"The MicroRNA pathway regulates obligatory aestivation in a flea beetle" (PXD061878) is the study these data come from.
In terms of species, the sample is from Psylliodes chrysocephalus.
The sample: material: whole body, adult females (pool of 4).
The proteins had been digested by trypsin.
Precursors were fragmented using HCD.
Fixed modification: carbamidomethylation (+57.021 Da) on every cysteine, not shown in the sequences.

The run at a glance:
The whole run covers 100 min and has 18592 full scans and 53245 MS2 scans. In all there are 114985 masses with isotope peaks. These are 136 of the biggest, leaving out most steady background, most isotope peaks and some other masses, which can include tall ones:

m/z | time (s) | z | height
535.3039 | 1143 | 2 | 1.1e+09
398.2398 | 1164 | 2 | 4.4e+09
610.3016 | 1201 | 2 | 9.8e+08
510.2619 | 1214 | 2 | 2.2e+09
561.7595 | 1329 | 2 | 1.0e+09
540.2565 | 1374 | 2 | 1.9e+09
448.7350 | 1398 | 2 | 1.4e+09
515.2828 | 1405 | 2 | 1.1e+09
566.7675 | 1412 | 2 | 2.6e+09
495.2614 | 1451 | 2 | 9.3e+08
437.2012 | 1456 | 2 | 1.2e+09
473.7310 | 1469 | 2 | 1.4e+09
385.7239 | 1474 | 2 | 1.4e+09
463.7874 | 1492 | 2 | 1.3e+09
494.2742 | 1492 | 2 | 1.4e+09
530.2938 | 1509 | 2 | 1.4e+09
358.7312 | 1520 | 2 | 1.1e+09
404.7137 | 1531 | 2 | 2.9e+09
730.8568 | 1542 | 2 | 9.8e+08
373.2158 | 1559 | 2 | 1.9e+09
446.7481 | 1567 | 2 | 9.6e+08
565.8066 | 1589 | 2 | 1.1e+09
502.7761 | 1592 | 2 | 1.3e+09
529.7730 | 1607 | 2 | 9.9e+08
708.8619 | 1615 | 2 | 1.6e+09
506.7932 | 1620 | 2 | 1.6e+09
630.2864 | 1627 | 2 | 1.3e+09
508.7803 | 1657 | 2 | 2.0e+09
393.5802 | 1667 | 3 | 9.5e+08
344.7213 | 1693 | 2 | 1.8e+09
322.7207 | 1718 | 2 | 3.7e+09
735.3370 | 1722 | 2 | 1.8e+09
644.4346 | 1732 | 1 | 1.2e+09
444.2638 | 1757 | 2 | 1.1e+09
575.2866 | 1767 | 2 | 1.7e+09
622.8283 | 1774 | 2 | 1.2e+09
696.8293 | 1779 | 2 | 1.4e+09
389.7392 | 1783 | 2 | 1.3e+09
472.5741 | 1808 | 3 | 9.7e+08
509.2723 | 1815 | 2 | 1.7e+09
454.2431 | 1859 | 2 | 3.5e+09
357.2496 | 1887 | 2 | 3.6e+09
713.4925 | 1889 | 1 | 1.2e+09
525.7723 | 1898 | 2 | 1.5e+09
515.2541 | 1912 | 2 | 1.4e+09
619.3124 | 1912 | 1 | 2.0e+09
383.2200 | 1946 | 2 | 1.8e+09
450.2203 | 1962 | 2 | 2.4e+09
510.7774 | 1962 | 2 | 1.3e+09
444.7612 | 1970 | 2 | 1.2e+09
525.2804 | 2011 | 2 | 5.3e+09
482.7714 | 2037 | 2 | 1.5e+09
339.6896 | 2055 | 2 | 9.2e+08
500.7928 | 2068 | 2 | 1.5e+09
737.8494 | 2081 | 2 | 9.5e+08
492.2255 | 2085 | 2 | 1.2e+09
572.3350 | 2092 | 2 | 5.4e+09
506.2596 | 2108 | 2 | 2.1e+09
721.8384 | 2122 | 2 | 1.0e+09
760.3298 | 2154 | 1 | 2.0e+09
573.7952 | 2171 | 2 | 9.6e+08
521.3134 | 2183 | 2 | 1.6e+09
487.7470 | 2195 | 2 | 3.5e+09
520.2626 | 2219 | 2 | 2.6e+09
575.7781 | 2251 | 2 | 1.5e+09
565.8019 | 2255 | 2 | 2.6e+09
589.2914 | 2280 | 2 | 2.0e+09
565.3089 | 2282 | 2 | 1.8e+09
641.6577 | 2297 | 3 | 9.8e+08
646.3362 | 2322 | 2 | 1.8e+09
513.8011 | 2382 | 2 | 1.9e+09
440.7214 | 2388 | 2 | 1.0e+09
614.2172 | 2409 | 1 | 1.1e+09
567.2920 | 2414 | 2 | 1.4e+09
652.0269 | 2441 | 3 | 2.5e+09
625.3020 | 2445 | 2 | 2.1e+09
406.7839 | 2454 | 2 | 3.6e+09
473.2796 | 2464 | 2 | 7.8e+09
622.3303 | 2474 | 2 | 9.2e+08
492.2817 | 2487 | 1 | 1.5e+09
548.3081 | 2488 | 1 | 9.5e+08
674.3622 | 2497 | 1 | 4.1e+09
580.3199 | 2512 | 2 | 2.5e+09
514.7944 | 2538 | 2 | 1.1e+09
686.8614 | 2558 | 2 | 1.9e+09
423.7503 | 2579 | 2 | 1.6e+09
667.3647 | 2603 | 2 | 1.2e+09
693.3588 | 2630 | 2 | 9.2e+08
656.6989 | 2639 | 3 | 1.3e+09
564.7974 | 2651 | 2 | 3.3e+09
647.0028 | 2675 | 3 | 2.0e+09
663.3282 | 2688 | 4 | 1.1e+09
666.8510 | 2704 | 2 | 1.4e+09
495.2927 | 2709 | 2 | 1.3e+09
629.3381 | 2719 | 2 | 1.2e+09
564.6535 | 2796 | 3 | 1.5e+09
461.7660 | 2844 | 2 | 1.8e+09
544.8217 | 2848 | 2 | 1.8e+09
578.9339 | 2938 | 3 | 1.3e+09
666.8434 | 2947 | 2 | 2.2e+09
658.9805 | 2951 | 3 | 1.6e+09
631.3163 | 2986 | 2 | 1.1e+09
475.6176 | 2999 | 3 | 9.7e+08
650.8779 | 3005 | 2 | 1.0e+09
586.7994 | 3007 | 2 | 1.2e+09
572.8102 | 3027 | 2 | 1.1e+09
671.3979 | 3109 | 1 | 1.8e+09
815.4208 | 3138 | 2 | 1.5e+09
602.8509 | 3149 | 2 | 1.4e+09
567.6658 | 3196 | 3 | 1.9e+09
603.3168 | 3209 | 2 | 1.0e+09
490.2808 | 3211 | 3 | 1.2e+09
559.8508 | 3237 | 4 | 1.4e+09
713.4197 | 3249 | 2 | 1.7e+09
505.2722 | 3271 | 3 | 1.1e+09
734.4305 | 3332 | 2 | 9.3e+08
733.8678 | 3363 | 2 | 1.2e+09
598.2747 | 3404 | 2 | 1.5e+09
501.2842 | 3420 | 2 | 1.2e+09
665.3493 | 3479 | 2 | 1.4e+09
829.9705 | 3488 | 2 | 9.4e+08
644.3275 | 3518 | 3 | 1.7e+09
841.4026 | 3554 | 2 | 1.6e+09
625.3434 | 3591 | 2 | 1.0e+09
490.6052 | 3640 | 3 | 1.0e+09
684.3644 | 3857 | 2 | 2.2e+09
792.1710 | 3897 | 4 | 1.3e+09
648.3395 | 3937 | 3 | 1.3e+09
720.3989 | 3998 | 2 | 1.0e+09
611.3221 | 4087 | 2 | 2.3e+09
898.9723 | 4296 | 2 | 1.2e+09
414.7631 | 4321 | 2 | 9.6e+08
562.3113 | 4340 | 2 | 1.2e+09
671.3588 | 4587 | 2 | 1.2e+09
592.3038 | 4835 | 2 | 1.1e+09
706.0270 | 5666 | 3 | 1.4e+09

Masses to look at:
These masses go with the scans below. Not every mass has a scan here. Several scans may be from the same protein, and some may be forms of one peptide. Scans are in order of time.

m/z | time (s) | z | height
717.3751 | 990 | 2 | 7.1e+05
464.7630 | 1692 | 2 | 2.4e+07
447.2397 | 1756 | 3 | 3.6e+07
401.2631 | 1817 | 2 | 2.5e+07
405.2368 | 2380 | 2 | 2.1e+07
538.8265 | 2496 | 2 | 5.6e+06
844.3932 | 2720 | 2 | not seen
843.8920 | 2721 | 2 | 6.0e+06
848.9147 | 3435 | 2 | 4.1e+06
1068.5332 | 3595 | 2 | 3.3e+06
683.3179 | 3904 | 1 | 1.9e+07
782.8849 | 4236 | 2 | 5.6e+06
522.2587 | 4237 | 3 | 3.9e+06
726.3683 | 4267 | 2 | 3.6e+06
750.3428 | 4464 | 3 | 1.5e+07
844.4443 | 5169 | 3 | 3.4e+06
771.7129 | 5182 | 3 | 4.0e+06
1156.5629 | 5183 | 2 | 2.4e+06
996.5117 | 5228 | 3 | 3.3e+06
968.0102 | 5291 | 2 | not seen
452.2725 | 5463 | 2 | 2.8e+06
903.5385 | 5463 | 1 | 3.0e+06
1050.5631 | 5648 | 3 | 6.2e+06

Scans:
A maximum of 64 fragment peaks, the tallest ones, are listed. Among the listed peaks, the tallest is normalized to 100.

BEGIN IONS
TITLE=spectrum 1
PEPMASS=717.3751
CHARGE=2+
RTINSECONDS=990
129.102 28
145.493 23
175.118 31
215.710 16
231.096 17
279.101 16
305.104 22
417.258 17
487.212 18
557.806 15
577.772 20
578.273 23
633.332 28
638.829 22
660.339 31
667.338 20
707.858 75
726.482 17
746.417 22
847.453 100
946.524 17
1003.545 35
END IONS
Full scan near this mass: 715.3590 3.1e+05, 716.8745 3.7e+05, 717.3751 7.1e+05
Peak annotations:
  175.118 y1+ +R
  417.258 y3+ +NK
  633.332 y5+ +TD
  746.417 y6+ +L
  847.453 y7+ +T
  946.524 y8+ +V
  1003.545 y9+ +G
  667.338 y12++ +SDQ
  487.212 b5+
  557.806 y10-NH3++
  707.858 prec-H2O++
Suggested sequence: VSDQGVTLTDNKR via the M+1 peak
Match probability: 99%
From: Tensin (PSYICH_LOCUS6103, A0A9P0CUZ5)

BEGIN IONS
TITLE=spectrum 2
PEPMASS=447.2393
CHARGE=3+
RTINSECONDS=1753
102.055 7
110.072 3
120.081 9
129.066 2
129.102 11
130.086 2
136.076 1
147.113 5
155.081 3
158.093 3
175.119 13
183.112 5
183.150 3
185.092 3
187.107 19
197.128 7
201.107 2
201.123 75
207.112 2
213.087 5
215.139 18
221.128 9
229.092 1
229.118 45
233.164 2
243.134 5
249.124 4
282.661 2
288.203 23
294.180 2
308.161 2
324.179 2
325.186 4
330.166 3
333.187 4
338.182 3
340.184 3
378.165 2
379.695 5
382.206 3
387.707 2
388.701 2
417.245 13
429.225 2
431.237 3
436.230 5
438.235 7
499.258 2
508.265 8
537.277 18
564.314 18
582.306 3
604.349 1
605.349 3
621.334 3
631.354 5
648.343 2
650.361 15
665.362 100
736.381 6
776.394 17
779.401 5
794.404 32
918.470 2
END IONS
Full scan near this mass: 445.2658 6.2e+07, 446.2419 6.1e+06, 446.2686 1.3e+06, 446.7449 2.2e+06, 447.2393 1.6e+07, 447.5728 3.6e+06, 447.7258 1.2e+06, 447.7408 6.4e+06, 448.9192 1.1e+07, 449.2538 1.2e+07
Peak annotations:
  147.113 y1+ +K
  294.180 y2+ +F
  431.237 y3+ +H
  631.354 y5+ +TV
  918.470 y8+ +DTA
  508.265 y9++ +P
  325.186 b3+ +NPL
  129.102 y1-H2O+
  130.086 y1-NH3+
  499.258 y9-H2O++
  308.161 b3-NH3+
  110.072 imm. H
  120.081 imm. F
Suggested sequence: NPLPDTATVHFK
Match probability: 90%
From: Tensin (PSYICH_LOCUS6103, A0A9P0CUZ5)

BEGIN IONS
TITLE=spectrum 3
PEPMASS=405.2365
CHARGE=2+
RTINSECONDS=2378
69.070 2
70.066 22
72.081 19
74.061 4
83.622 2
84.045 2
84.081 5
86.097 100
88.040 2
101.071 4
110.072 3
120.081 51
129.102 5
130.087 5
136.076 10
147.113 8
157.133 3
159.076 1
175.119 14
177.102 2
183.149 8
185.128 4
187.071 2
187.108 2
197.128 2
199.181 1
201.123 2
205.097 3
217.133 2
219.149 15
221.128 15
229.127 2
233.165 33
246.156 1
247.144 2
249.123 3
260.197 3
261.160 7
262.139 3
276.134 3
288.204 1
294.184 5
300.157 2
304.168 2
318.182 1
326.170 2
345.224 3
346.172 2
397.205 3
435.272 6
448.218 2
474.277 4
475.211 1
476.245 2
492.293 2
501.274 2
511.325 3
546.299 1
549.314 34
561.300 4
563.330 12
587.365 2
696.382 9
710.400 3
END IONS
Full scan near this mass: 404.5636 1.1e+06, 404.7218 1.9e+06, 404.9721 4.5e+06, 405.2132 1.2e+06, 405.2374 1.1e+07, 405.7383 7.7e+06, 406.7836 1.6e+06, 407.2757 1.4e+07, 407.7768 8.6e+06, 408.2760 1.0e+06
Peak annotations:
  175.119 y1+ +R
  246.156 y2+ +A
  345.224 y3+ +V
  492.293 y4+ +F
  549.314 y5+ +G
  696.382 y6+ +F
  261.160 b2+ +IF
  318.182 b3+ +G
  229.127 y2-NH3+
  233.165 a2+
  177.102 internal FG-CO
  205.097 internal FG
  219.149 internal FV-CO
  247.144 internal FV
  304.168 internal GFV
  72.081 imm. V
  86.097 imm. L/I
  120.081 imm. F
Suggested sequence: IFGFVAR
Match probability: 99%
From: Tensin (PSYICH_LOCUS6103, A0A9P0CUZ5)

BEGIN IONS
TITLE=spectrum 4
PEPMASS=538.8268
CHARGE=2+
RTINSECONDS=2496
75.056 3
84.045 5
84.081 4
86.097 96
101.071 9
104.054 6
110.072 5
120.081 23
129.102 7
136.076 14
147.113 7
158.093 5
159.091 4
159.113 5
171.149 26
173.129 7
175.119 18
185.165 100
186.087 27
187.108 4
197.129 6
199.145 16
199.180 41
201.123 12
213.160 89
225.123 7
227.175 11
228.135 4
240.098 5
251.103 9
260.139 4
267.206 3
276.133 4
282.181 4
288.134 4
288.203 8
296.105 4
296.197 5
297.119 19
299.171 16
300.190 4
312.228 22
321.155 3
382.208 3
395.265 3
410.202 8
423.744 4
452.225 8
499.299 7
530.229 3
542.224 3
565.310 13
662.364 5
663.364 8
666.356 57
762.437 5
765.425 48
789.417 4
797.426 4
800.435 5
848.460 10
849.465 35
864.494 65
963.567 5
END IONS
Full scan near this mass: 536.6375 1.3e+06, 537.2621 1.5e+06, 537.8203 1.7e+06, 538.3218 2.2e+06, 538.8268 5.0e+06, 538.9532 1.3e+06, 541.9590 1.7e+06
Peak annotations:
  175.119 y1+ +R
  452.225 y3+ +NY
  565.310 y4+ +L
  666.356 y5+ +T
  765.425 y6+ +V
  864.494 y7+ +V
  963.567 y8+ +V
  213.160 b2+ +IV
  312.228 b3+ +V
  158.093 y1-NH3+
  321.155 y2-NH3+
  423.744 y7-H2O++
  185.165 a2+
  171.149 internal VV-CO
  173.129 internal VT-CO
  199.145 internal VV
  201.123 internal VT
  228.135 internal LN
  282.181 internal VVT-H2O
  300.190 internal VVT
  86.097 imm. L/I
  136.076 imm. Y
Suggested sequence: IVVVTLNYR
Match probability: 45%
Next best: LVVVTINYR (25%); IVVVTINYR (25%)
The I/L forms fit the peaks equally well.
From: Carboxylic ester hydrolase (PSYICH_LOCUS5101, A0A9P0GAY5)

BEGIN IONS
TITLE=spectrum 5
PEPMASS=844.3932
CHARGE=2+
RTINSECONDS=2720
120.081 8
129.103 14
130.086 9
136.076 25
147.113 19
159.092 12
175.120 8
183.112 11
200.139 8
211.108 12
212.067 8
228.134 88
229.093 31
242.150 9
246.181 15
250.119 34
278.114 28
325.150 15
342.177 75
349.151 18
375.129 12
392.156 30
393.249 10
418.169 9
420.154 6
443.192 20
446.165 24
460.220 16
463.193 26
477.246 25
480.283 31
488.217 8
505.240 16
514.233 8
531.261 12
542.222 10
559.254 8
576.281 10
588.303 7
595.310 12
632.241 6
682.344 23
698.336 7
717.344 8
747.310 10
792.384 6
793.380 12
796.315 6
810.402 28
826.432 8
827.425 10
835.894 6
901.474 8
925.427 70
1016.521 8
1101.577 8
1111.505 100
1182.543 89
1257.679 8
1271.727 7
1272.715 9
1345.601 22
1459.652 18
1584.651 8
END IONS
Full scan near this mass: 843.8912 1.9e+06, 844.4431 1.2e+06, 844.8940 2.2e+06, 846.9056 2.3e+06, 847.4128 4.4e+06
Peak annotations:
  147.113 y1+ +K
  246.181 y2+ +V
  393.249 y3+ +F
  480.283 y4+ +S
  595.310 y5+ +D
  682.344 y6+ +S
  810.402 y7+ +Q
  925.427 y8+ +D
  1111.505 y9+ +W
  1182.543 y10+ +A
  1345.601 y11+ +Y
  1459.652 y12+ +N
  228.134 b2+ +IN
  342.177 b3+ +N
  505.240 b4+ +Y
  576.281 b5+ +A
  129.103 y1-H2O+
  130.086 y1-NH3+
  792.384 y7-H2O+
  793.380 y7-NH3+
  211.108 b2-NH3+
  325.150 b3-NH3+
  488.217 b4-NH3+
  559.254 b5-NH3+
  200.139 a2+
  477.246 a4+
  229.093 internal NN
  250.119 internal NY-CO
  278.114 internal NY
  349.151 internal NYA
  392.156 internal NNY
  463.193 internal NNYA
  120.081 imm. F
  136.076 imm. Y
  159.092 imm. W
Suggested sequence: INNYAWDQSDSFVK via the M+1 peak
Match probability: 99%
From: Calcyclin-binding protein (PSYICH_LOCUS6473, A0A9P0CZI3)

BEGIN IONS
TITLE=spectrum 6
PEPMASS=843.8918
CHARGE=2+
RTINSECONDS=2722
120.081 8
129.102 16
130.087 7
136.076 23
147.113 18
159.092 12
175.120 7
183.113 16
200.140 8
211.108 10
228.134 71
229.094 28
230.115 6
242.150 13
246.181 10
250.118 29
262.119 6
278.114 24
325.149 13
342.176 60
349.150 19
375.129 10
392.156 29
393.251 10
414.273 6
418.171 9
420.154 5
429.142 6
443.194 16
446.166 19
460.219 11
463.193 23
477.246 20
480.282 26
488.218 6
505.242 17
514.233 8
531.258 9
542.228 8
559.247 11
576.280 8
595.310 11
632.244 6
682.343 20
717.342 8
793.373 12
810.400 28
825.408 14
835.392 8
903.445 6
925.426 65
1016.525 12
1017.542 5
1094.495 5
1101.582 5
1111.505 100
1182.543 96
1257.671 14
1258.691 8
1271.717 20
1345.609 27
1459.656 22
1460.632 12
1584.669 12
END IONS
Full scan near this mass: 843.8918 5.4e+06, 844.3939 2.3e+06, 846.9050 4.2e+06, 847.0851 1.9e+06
Peak annotations:
  147.113 y1+ +K
  246.181 y2+ +V
  393.251 y3+ +F
  480.282 y4+ +S
  595.310 y5+ +D
  682.343 y6+ +S
  810.400 y7+ +Q
  925.426 y8+ +D
  1111.505 y9+ +W
  1182.543 y10+ +A
  1345.609 y11+ +Y
  1459.656 y12+ +N
  228.134 b2+ +IN
  342.176 b3+ +N
  505.242 b4+ +Y
  576.280 b5+ +A
  129.102 y1-H2O+
  130.087 y1-NH3+
  793.373 y7-NH3+
  211.108 b2-NH3+
  325.149 b3-NH3+
  488.218 b4-NH3+
  559.247 b5-NH3+
  200.140 a2+
  477.246 a4+
  229.094 internal NN
  250.118 internal NY-CO
  278.114 internal NY
  349.150 internal NYA
  392.156 internal NNY
  463.193 internal NNYA
  120.081 imm. F
  136.076 imm. Y
  159.092 imm. W
Suggested sequence: INNYAWDQSDSFVK
Match probability: 99%
From: Calcyclin-binding protein (PSYICH_LOCUS6473, A0A9P0CZI3)

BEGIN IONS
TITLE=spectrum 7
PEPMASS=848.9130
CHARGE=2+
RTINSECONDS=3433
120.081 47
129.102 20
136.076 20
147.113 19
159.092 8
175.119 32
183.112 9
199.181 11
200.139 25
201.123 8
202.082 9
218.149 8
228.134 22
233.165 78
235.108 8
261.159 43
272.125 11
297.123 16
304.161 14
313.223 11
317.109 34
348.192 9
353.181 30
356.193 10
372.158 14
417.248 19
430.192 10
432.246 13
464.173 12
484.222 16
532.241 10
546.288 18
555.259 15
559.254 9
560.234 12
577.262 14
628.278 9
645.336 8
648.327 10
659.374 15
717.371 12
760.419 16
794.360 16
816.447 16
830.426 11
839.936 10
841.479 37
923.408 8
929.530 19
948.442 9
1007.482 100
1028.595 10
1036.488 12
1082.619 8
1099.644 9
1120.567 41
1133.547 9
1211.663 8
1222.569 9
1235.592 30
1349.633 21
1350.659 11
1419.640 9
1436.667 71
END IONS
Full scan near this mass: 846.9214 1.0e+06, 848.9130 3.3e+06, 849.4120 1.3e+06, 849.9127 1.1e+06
Peak annotations:
  175.119 y1+ +R
  304.161 y2+ +E
  417.248 y3+ +L
  546.288 y4+ +E
  659.374 y5+ +L
  760.419 y6+ +T
  1007.482 y8+ +CS
  1120.567 y9+ +L
  1235.592 y10+ +D
  1349.633 y11+ +N
  1436.667 y12+ +S
  261.159 b2+ +IF
  348.192 b3+ +S
  577.262 b5+ +ND
  830.426 y7-NH3+
  1419.640 y12-NH3+
  559.254 b5-H2O+
  560.234 b5-NH3+
  233.165 a2+
  202.082 internal SN
  235.108 internal FS
  317.109 internal SND
  430.192 internal SNDL
  120.081 imm. F
Suggested sequence: IFSNDLCSTLELER
Match probability: 99%
From: Uncharacterized protein (PSYICH_LOCUS4816, A0A9P0CSK5)

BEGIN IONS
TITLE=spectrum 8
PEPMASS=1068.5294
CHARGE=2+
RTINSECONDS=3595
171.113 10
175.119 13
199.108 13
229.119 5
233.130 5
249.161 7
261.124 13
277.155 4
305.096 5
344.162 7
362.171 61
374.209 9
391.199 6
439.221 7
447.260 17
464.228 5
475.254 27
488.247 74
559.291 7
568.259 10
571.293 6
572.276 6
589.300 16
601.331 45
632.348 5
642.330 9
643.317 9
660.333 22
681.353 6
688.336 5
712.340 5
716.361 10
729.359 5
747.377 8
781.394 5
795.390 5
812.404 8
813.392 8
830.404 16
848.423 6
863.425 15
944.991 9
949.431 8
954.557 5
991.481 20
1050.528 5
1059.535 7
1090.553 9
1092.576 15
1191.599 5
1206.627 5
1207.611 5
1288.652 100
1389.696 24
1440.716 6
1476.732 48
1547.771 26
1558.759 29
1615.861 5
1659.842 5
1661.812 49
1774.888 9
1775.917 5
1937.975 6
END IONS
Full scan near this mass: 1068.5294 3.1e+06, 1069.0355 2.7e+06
Peak annotations:
  175.119 y1+ +R
  488.247 y4+ +PSE
  601.331 y5+ +I
  716.361 y6+ +D
  863.425 y7+ +F
  991.481 y8+ +Q
  1090.553 y9+ +V
  1191.599 y10+ +T
  1288.652 y11+ +P
  1389.696 y12+ +T
  1476.732 y13+ +S
  1547.771 y14+ +A
  1661.812 y15+ +N
  1774.888 y16+ +I
  1937.975 y17+ +Y
  199.108 b2+ +TP
  362.171 b3+ +Y
  475.254 b4+ +I
  589.300 b5+ +N
  660.333 b6+ +A
  848.423 b8+ +ST
  344.162 b3-H2O+
  571.293 b5-H2O+
  572.276 b5-NH3+
  642.330 b6-H2O+
  729.359 b7-H2O+
  830.404 b8-H2O+
  171.113 a2+
  447.260 a4+
  1059.535 prec-H2O++
  229.119 internal DI
  233.130 internal PY-CO
  249.161 internal YI-CO
  261.124 internal PY
  277.155 internal YI
  374.209 internal PYI
  391.199 internal YIN
  559.291 internal PYINA
Suggested sequence: TPYINASTPTVQFDIPSER
Match probability: 99%
From: Tensin (PSYICH_LOCUS6103, A0A9P0CUZ5)

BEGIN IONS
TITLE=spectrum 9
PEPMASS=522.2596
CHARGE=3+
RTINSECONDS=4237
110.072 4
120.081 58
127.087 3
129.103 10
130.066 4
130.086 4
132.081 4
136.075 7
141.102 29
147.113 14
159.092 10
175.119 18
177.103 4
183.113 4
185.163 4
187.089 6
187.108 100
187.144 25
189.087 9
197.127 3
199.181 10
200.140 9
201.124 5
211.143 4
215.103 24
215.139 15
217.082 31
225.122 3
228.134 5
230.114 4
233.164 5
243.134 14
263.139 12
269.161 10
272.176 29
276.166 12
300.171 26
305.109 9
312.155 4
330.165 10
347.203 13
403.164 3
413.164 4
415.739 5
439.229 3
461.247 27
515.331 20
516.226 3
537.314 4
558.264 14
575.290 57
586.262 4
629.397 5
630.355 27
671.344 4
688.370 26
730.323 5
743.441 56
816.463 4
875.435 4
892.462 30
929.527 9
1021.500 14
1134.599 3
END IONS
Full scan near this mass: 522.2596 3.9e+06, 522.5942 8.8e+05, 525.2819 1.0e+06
Peak annotations:
  175.119 y1+ +R
  276.166 y2+ +T
  347.203 y3+ +A
  461.247 y4+ +N
  575.290 y5+ +N
  688.370 y6+ +L
  892.462 y8+ +GF
  1021.500 y9+ +E
  1134.599 y10+ +L
  215.103 b2+ +DV
  730.323 b7+
  558.264 y5-NH3+
  671.344 y6-NH3+
  875.435 y8-NH3+
  413.164 b4-H2O+
  187.108 a2+
  189.087 internal SE-CO
  200.140 internal LN-CO
  215.139 internal EL-CO
  217.082 internal SE
  225.122 internal EL-H2O
  228.134 internal LN
  243.134 internal EL
  312.155 internal SEL-H2O
  330.165 internal SEL
  120.081 imm. F
Suggested sequence: DVSELEGFLNNATR
Match probability: 99%
From: Calcyclin-binding protein (PSYICH_LOCUS6473, A0A9P0CZI3)

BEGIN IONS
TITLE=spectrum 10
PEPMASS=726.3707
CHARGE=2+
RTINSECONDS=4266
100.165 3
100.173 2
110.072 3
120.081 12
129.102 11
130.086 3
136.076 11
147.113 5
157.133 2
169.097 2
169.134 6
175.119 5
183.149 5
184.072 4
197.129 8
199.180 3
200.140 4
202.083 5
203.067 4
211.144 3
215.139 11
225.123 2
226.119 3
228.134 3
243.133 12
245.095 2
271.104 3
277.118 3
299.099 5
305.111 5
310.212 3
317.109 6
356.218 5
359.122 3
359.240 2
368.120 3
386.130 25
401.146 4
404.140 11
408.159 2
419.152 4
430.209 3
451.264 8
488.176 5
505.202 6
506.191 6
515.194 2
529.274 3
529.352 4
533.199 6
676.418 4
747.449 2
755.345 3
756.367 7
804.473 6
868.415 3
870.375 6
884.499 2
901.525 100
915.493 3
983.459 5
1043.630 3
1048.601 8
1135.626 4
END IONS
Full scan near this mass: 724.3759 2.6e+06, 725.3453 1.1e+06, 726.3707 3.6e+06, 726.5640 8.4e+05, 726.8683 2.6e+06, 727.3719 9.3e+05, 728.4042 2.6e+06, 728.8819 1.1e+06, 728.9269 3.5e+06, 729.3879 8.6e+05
Peak annotations:
  175.119 y1+ +R
  359.240 y3+ +AL
  529.352 y5+ +GL
  676.418 y6+ +F
  747.449 y7+ +A
  804.473 y8+ +G
  901.525 y9+ +P
  451.264 y9++
  1048.601 y10+ +F
  1135.626 y11+ +S
  203.067 b2+ +DS
  317.109 b3+ +N
  404.140 b4+ +S
  884.499 y9-NH3+
  299.099 b3-H2O+
  386.130 b4-H2O+
  533.199 b5-H2O+
  184.072 internal SN-H2O
  202.083 internal SN
  226.119 internal PGA
  430.209 internal PGAFG
  120.081 imm. F
Suggested sequence: DSNSFPGAFGLALR
Match probability: 99%
From: Tensin (PSYICH_LOCUS6103, A0A9P0CUZ5)

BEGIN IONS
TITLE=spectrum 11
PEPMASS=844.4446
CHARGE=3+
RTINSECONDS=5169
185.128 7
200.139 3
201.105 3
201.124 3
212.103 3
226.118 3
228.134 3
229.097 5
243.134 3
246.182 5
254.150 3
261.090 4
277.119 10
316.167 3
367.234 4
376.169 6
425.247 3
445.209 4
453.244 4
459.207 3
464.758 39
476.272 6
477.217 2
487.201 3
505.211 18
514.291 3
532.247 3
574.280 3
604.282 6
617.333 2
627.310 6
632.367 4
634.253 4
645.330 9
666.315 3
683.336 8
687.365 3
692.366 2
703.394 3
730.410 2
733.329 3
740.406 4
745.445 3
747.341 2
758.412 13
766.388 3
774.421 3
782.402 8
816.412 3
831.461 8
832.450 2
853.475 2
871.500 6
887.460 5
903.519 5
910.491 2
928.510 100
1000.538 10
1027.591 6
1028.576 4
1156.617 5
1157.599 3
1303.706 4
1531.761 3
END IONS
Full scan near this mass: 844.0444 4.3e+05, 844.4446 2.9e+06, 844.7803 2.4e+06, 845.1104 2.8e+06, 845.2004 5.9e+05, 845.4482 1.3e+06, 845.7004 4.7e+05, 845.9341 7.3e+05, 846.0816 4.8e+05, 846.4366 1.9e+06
Peak annotations:
  246.182 y2+ +VK
  476.272 y4+ +TE
  703.394 y6+ +NI
  774.421 y7+ +A
  831.461 y8+ +G
  928.510 y9+ +P
  464.758 y9++
  1027.591 y10+ +V
  514.291 y10++
  1156.617 y11+ +E
  1303.706 y12+ +F
  1531.761 y14+ +PM
  766.388 y14++
  887.460 y16++ +LE
  185.128 b2+ +AI
  316.167 b3+ +M
  445.209 b4+ +E
  532.247 b5+ +S
  645.330 b6+ +L
  758.412 b7+ +L
  871.500 b8+ +L
  1000.538 b9+ +E
  910.491 y9-H2O+
  627.310 b6-H2O+
  740.406 b7-H2O+
  853.475 b8-H2O+
  617.333 a6+
  200.139 internal NI-CO
  201.124 internal SL
  226.118 internal PGA
  228.134 internal NI
  243.134 internal LE
  254.150 internal VPG
  261.090 internal ME
  277.119 internal FE
  376.169 internal PMF
  453.244 internal PGANI
  505.211 internal EPMF
  604.282 internal PMFEV
Suggested sequence: AIMESLLLEPMFEVPGANITEVK
Match probability: 99%
From: ClpX-type ZB domain-containing protein (PSYICH_LOCUS1480, A0A9P0CI10)

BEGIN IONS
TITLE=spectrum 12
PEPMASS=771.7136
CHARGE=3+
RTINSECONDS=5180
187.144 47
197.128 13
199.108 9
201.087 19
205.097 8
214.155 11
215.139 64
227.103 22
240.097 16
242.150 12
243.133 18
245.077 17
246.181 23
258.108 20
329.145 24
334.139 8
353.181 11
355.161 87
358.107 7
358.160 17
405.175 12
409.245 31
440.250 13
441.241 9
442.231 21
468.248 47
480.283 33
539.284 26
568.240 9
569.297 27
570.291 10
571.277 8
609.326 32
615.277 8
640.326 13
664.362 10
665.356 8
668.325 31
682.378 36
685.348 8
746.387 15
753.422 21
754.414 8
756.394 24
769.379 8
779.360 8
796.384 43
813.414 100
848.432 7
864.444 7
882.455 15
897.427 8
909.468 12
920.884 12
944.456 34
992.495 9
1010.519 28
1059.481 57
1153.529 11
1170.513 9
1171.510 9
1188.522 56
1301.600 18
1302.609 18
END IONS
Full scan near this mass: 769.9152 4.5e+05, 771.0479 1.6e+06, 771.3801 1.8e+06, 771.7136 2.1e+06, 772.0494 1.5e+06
Peak annotations:
  246.181 y2+ +VK
  409.245 y3+ +Y
  480.283 y4+ +A
  609.326 y5+ +E
  756.394 y6+ +F
  813.414 y7+ +G
  944.456 y8+ +M
  1059.481 y9+ +D
  1188.522 y10+ +E
  1301.600 y11+ +I
  215.139 b2+ +IT
  441.241 b4+ +PE
  569.297 b5+ +Q
  682.378 b6+ +I
  753.422 b7+ +A
  882.455 b8+ +E
  1010.519 b9+ +Q
  796.384 y7-NH3+
  1170.513 y10-H2O+
  1171.510 y10-NH3+
  197.128 b2-H2O+
  664.362 b6-H2O+
  665.356 b6-NH3+
  864.444 b8-H2O+
  992.495 b9-H2O+
  187.144 a2+
  199.108 internal TP
  201.087 internal AE
  205.097 internal GF
  214.155 internal QI-CO
  227.103 internal PE
  240.097 internal EQ-H2O
  242.150 internal QI
  243.133 internal IE
  245.077 internal ED
  258.108 internal EQ
  329.145 internal AEQ
  334.139 internal GFE
  355.161 internal PEQ
  358.160 internal IED
  405.175 internal GFEA
  442.231 internal EQIA
  468.248 internal PEQI
  539.284 internal PEQIA
  668.325 internal PEQIAE
  1302.609 y11+ isotope
Suggested sequence: ITPEQIAEQIEDMGFEAYVK via the M+2 peak
Match probability: 99%
From: P-type Cu(+) transporter (PSYICH_LOCUS12085, A0A9P0D5W5)

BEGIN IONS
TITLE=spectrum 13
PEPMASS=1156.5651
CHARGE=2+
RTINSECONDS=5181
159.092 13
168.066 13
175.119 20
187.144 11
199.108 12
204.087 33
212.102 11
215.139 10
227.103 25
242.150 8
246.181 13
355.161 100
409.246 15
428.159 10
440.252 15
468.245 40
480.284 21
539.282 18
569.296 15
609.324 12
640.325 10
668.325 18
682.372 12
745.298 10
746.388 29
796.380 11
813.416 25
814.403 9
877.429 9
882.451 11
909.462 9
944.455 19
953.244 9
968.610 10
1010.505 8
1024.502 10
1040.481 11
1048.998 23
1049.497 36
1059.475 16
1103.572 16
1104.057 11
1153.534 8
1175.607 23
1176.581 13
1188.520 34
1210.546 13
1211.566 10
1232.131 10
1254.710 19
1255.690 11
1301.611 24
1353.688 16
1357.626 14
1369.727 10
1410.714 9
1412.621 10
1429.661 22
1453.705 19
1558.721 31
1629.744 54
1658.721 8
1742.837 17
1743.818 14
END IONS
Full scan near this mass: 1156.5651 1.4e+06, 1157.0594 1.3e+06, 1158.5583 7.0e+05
Peak annotations:
  246.181 y2+ +VK
  409.246 y3+ +Y
  480.284 y4+ +A
  609.324 y5+ +E
  813.416 y7+ +GF
  944.455 y8+ +M
  1059.475 y9+ +D
  1188.520 y10+ +E
  1301.611 y11+ +I
  1429.661 y12+ +Q
  1558.721 y13+ +E
  1629.744 y14+ +A
  1742.837 y15+ +I
  1048.998 y18++ +PEQ
  215.139 b2+ +IT
  569.296 b5+ +PEQ
  682.372 b6+ +I
  882.451 b8+ +AE
  1010.505 b9+ +Q
  796.380 y7-NH3+
  1412.621 y12-NH3+
  1040.481 y18-NH3++
  187.144 a2+
  355.161 internal PEQ
  468.245 internal PEQI
  539.282 internal PEQIA
  668.325 internal PEQIAE
  1049.497 y18++ isotope
Suggested sequence: ITPEQIAEQIEDMGFEAYVK via the M+1 peak
Match probability: 99%
From: P-type Cu(+) transporter (PSYICH_LOCUS12085, A0A9P0D5W5)

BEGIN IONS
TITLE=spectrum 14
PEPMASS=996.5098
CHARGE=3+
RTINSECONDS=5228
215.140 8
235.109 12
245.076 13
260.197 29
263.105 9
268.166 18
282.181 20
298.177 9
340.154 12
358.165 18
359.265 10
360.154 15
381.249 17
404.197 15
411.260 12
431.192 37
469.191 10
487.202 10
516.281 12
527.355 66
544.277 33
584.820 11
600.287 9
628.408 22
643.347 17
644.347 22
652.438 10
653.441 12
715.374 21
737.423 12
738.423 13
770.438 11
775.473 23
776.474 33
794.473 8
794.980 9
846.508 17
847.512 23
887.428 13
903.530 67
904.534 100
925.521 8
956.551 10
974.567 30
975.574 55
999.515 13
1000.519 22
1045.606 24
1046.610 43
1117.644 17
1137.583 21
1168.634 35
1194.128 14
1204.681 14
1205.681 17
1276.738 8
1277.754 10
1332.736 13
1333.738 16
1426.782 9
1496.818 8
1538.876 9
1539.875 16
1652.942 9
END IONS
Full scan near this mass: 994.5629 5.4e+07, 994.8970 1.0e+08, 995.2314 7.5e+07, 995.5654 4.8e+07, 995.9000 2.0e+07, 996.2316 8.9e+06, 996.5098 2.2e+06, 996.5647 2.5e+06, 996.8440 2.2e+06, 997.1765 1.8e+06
Peak annotations:
  715.374 y7+
  956.551 y9+ +LK
  1168.634 y11+ +PD
  584.820 y11++
  1496.818 y14+ +QSI
  1137.583 y21++
  1194.128 y22++ +L
  358.165 b3+ +ELD
  487.202 b4+ +E
  600.287 b5+ +L
  340.154 b3-H2O+
  469.191 b4-H2O+
  215.140 a2+
Suggested sequence: ELDELLSDMMLTVQSIPDLKPSSATPR via the M+1 peak
Match probability: 90%
From: Tensin (PSYICH_LOCUS6103, A0A9P0CUZ5)

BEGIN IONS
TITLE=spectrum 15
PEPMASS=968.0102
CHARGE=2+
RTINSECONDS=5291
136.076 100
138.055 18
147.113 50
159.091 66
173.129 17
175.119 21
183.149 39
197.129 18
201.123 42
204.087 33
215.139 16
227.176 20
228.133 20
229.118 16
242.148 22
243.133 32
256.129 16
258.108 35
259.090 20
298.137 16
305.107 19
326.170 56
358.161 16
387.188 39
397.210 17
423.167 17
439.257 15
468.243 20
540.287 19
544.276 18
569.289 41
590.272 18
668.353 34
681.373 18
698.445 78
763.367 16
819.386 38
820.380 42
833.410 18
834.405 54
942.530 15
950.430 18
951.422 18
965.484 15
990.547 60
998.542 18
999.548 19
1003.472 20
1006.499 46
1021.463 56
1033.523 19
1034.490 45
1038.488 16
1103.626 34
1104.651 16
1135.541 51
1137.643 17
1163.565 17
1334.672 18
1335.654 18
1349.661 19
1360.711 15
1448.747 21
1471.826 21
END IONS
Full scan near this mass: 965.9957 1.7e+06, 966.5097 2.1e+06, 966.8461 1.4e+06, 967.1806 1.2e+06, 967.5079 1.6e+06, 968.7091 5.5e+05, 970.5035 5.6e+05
Peak annotations:
  147.113 y1+ +K
  590.272 y6+
  819.386 y9+ +GTA
  950.430 y10+ +M
  1021.463 y11+ +A
  1334.672 y14+ +SLL
  201.123 b2+ +SL
  387.188 b4+ +AD
  468.243 b5-H2O+
  668.353 b7-H2O+
  173.129 a2+
Suggested sequence: SLADVISLLAMGTAGGEEAK via the M+2 peak
Match probability: 90%
From: 26S proteasome non-ATPase regulatory subunit 2 (PSYICH_LOCUS2132, A0A9P0G389)

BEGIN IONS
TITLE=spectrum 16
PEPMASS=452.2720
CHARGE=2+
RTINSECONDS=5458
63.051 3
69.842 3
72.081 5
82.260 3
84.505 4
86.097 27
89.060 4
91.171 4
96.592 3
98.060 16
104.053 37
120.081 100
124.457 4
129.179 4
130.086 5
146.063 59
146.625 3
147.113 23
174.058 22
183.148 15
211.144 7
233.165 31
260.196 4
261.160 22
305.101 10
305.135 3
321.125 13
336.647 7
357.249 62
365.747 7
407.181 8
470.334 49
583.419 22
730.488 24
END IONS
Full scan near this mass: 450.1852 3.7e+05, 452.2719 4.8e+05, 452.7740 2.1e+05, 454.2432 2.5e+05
Peak annotations:
  147.113 y1+ +K
  260.196 y2+ +I
  357.249 y3+ +P
  470.334 y4+ +L
  583.419 y5+ +L
  730.488 y6+ +F
  365.747 y6++
  174.058 b1+ +(ac)-M
  321.125 b2+ +F
  130.086 y1-NH3+
  146.063 a1+
  183.148 internal LP-CO
  211.144 internal LP
  233.165 internal FL-CO
  261.160 internal FL
  86.097 imm. L/I
  104.053 imm. M
  120.081 imm. F
Suggested sequence: (ac)-MFLLPIK
Match probability: 99%
From: SHSP domain-containing protein (PSYICH_LOCUS5241, A0A9P0GC56)

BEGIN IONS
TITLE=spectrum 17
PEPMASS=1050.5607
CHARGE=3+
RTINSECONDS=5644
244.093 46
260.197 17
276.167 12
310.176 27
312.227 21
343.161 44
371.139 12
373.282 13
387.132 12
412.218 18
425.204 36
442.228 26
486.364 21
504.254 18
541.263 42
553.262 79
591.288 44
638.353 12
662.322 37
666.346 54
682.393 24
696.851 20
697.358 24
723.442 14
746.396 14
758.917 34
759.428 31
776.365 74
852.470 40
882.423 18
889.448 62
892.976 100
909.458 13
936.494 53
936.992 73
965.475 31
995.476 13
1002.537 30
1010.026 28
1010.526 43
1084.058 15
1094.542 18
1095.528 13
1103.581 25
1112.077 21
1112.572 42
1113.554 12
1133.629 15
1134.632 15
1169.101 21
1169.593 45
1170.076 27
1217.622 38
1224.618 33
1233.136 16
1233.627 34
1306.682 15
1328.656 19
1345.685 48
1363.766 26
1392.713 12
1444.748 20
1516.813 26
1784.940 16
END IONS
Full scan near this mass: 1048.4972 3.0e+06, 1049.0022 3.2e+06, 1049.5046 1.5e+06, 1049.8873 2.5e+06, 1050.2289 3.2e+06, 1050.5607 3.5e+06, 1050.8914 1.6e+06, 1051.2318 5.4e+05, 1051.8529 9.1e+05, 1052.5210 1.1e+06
Peak annotations:
  276.167 y2+ +TR
  504.254 y4+ +NN
  591.288 y5+ +S
  662.322 y6+ +A
  776.365 y7+ +N
  889.448 y8+ +L
  1002.537 y9+ +L
  1103.581 y10+ +T
  1217.622 y11+ +N
  1345.685 y12+ +Q
  1444.748 y13+ +V
  312.227 b3+ +VIV
  723.442 b7+
  1306.682 b12+
  1328.656 y12-NH3+
  412.218 internal PSNI
  541.263 internal PSNIE
Suggested sequence: VIVPSNIEPIDEVLNAVQNTLLNASNNTR via the M+2 peak
Match probability: 95%
From: Large proline-rich protein BAG6 (PSYICH_LOCUS6434, A0A9P0G8W4)

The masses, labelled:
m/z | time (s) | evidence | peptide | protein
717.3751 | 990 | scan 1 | VSDQGVTLTDNKR via the M+1 peak | Tensin (A0A9P0CUZ5)
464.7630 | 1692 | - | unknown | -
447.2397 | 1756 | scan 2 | NPLPDTATVHFK | Tensin (A0A9P0CUZ5)
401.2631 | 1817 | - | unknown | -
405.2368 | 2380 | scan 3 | IFGFVAR | Tensin (A0A9P0CUZ5)
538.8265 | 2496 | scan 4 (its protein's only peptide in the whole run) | IVVVTLNYR (I or L uncertain) | Carboxylic ester hydrolase (A0A9P0GAY5) (rests on one peptide)
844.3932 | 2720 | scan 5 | INNYAWDQSDSFVK via the M+1 peak | Calcyclin-binding protein (A0A9P0CZI3)
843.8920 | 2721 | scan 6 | INNYAWDQSDSFVK | Calcyclin-binding protein (A0A9P0CZI3)
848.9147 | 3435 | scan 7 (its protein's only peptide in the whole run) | IFSNDLCSTLELER | Uncharacterized protein (A0A9P0CSK5) (rests on one peptide)
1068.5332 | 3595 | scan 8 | TPYINASTPTVQFDIPSER | Tensin (A0A9P0CUZ5)
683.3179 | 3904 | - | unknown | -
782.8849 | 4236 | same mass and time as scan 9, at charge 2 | DVSELEGFLNNATR | Calcyclin-binding protein (A0A9P0CZI3)
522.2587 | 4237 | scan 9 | DVSELEGFLNNATR | Calcyclin-binding protein (A0A9P0CZI3)
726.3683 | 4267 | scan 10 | DSNSFPGAFGLALR | Tensin (A0A9P0CUZ5)
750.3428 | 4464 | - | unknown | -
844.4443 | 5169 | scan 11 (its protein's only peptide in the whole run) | AIMESLLLEPMFEVPGANITEVK | ClpX-type ZB domain-containing protein (A0A9P0CI10) (rests on one peptide)
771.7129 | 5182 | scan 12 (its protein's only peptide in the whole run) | ITPEQIAEQIEDMGFEAYVK via the M+2 peak | P-type Cu(+) transporter (A0A9P0D5W5) (rests on one peptide)
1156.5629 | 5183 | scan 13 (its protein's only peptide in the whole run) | ITPEQIAEQIEDMGFEAYVK via the M+1 peak | P-type Cu(+) transporter (A0A9P0D5W5) (rests on one peptide)
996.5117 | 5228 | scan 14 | ELDELLSDMMLTVQSIPDLKPSSATPR via the M+1 peak | Tensin (A0A9P0CUZ5)
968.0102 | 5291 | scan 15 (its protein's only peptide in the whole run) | SLADVISLLAMGTAGGEEAK via the M+2 peak | 26S proteasome non-ATPase regulatory subunit 2 (A0A9P0G389) (rests on one peptide)
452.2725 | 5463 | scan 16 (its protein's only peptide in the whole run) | (ac)-MFLLPIK | SHSP domain-containing protein (A0A9P0GC56) (rests on one peptide)
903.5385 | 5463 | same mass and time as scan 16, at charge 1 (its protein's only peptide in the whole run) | (ac)-MFLLPIK | SHSP domain-containing protein (A0A9P0GC56) (rests on one peptide)
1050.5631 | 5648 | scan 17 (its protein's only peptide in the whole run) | VIVPSNIEPIDEVLNAVQNTLLNASNNTR via the M+2 peak | Large proline-rich protein BAG6 (A0A9P0G8W4) (rests on one peptide)

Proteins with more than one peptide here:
- Scans 1, 2, 3, 8, 10 and 14: 6 peptides of Tensin (PSYICH_LOCUS6103, A0A9P0CUZ5). These scans cover residues 580-606, 1075-1093, 1244-1257, 1377-1401 and 1442-1448 of its 1492 residues.
- Scans 5, 6 and 9: 2 peptides of Calcyclin-binding protein (PSYICH_LOCUS6473, A0A9P0CZI3). These scans cover residues 10-23 and 77-90 of its 231 residues.